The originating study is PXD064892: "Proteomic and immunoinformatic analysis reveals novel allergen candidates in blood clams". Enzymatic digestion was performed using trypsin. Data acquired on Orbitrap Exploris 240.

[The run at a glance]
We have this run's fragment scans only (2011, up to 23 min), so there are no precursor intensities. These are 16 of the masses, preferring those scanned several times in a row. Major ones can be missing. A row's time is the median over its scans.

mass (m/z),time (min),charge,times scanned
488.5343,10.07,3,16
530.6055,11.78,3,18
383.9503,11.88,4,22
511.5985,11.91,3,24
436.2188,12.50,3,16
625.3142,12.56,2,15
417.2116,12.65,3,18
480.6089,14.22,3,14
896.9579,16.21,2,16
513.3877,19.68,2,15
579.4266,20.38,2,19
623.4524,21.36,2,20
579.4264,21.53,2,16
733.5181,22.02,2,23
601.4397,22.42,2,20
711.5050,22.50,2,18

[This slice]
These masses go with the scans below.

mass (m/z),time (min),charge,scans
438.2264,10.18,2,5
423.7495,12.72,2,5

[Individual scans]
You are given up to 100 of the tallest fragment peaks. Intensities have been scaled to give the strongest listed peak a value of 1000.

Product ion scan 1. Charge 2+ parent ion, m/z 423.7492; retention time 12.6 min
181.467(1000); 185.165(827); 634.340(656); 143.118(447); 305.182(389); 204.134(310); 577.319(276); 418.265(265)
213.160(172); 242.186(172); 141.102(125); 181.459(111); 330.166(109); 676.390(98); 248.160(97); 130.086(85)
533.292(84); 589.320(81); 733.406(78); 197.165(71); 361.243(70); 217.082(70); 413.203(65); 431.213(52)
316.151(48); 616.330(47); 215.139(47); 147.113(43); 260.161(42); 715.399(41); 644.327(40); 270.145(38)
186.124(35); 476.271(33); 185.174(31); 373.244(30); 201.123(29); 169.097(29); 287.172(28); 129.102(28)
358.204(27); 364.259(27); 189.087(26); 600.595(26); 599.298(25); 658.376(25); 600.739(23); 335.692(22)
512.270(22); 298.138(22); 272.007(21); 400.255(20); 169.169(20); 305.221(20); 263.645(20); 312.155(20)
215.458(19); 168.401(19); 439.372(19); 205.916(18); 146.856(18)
Assignment: LVTDITGK
Assignment confidence: high
Lower-ranked matches: none found
Interpreted peaks:
y1-H2O: 129.102
y1-NH3: 130.086
y1: 147.113
a2: 185.165
y2-H2O: 186.124
int. TD-CO: 189.087
y4-NH3 2+: 201.123
y2: 204.134
b2: 213.160
int. IT: 215.139
int. TD: 217.082
y3-H2O: 287.172
int. VTD-H2O: 298.138
y3: 305.182
int. TDI-H2O: 312.155
int. VTD: 316.151
int. TDI: 330.166
y7-H2O 2+: 358.204
y4-H2O: 400.255
y4: 418.265
int. TDIT: 431.213
y5: 533.292
y6-H2O: 616.330
y6: 634.340
y7-H2O: 715.399
y7: 733.406

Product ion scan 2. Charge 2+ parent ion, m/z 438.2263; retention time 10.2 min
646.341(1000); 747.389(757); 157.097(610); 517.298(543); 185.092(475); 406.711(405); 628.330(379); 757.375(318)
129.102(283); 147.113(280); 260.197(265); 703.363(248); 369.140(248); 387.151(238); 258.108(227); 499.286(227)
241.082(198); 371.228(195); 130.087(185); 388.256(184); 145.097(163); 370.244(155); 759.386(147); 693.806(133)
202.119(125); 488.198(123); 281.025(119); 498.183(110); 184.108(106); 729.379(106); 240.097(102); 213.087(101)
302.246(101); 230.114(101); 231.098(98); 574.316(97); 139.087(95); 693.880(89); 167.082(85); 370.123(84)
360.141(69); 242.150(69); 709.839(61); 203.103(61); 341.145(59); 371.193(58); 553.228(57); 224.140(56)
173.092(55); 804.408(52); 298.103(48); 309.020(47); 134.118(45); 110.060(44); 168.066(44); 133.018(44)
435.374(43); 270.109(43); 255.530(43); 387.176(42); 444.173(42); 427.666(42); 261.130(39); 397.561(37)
Assignment: (+57.02)-ATEEQLK
Assignment confidence: medium
Lower-ranked matches: none found
Interpreted peaks:
y1-H2O: 129.102
y1-NH3: 130.087
y1: 147.113
a2: 202.119
int. TE-CO: 203.103
int. TE-H2O: 213.087
b2: 230.114
int. TE: 231.098
int. EQ-H2O: 240.097
int. QL: 242.150
int. EQ: 258.108
y2: 260.197
b3-H2O: 341.145
int. TEE: 360.141
int. EEQ-H2O: 369.140
y3-H2O: 370.244
int. EQL: 371.193
y3-NH3: 371.228
int. EEQ: 387.151
y3: 388.256
b4: 488.198
y4-H2O: 499.286
y4: 517.298
y5-H2O: 628.330
y5: 646.341
y6-H2O: 729.379
y6: 747.389

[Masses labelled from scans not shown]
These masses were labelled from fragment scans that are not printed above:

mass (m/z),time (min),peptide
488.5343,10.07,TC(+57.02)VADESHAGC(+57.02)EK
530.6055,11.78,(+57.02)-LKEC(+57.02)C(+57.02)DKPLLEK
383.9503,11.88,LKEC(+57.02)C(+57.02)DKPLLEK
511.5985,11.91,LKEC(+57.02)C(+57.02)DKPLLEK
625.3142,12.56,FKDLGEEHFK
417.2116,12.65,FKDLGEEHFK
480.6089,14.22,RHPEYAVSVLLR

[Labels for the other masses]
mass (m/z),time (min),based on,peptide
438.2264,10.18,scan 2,(+57.02)-ATEEQLK (uncertain)
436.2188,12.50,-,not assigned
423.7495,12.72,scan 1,LVTDITGK
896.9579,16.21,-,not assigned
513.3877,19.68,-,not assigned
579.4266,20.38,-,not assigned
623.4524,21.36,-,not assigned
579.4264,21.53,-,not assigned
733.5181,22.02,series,"probably an ethoxylated polymer, one of a series 44.026 Da apart in neutral mass"
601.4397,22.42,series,"probably an ethoxylated polymer, one of a series 44.026 Da apart in neutral mass"
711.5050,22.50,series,"probably an ethoxylated polymer, one of a series 44.026 Da apart in neutral mass"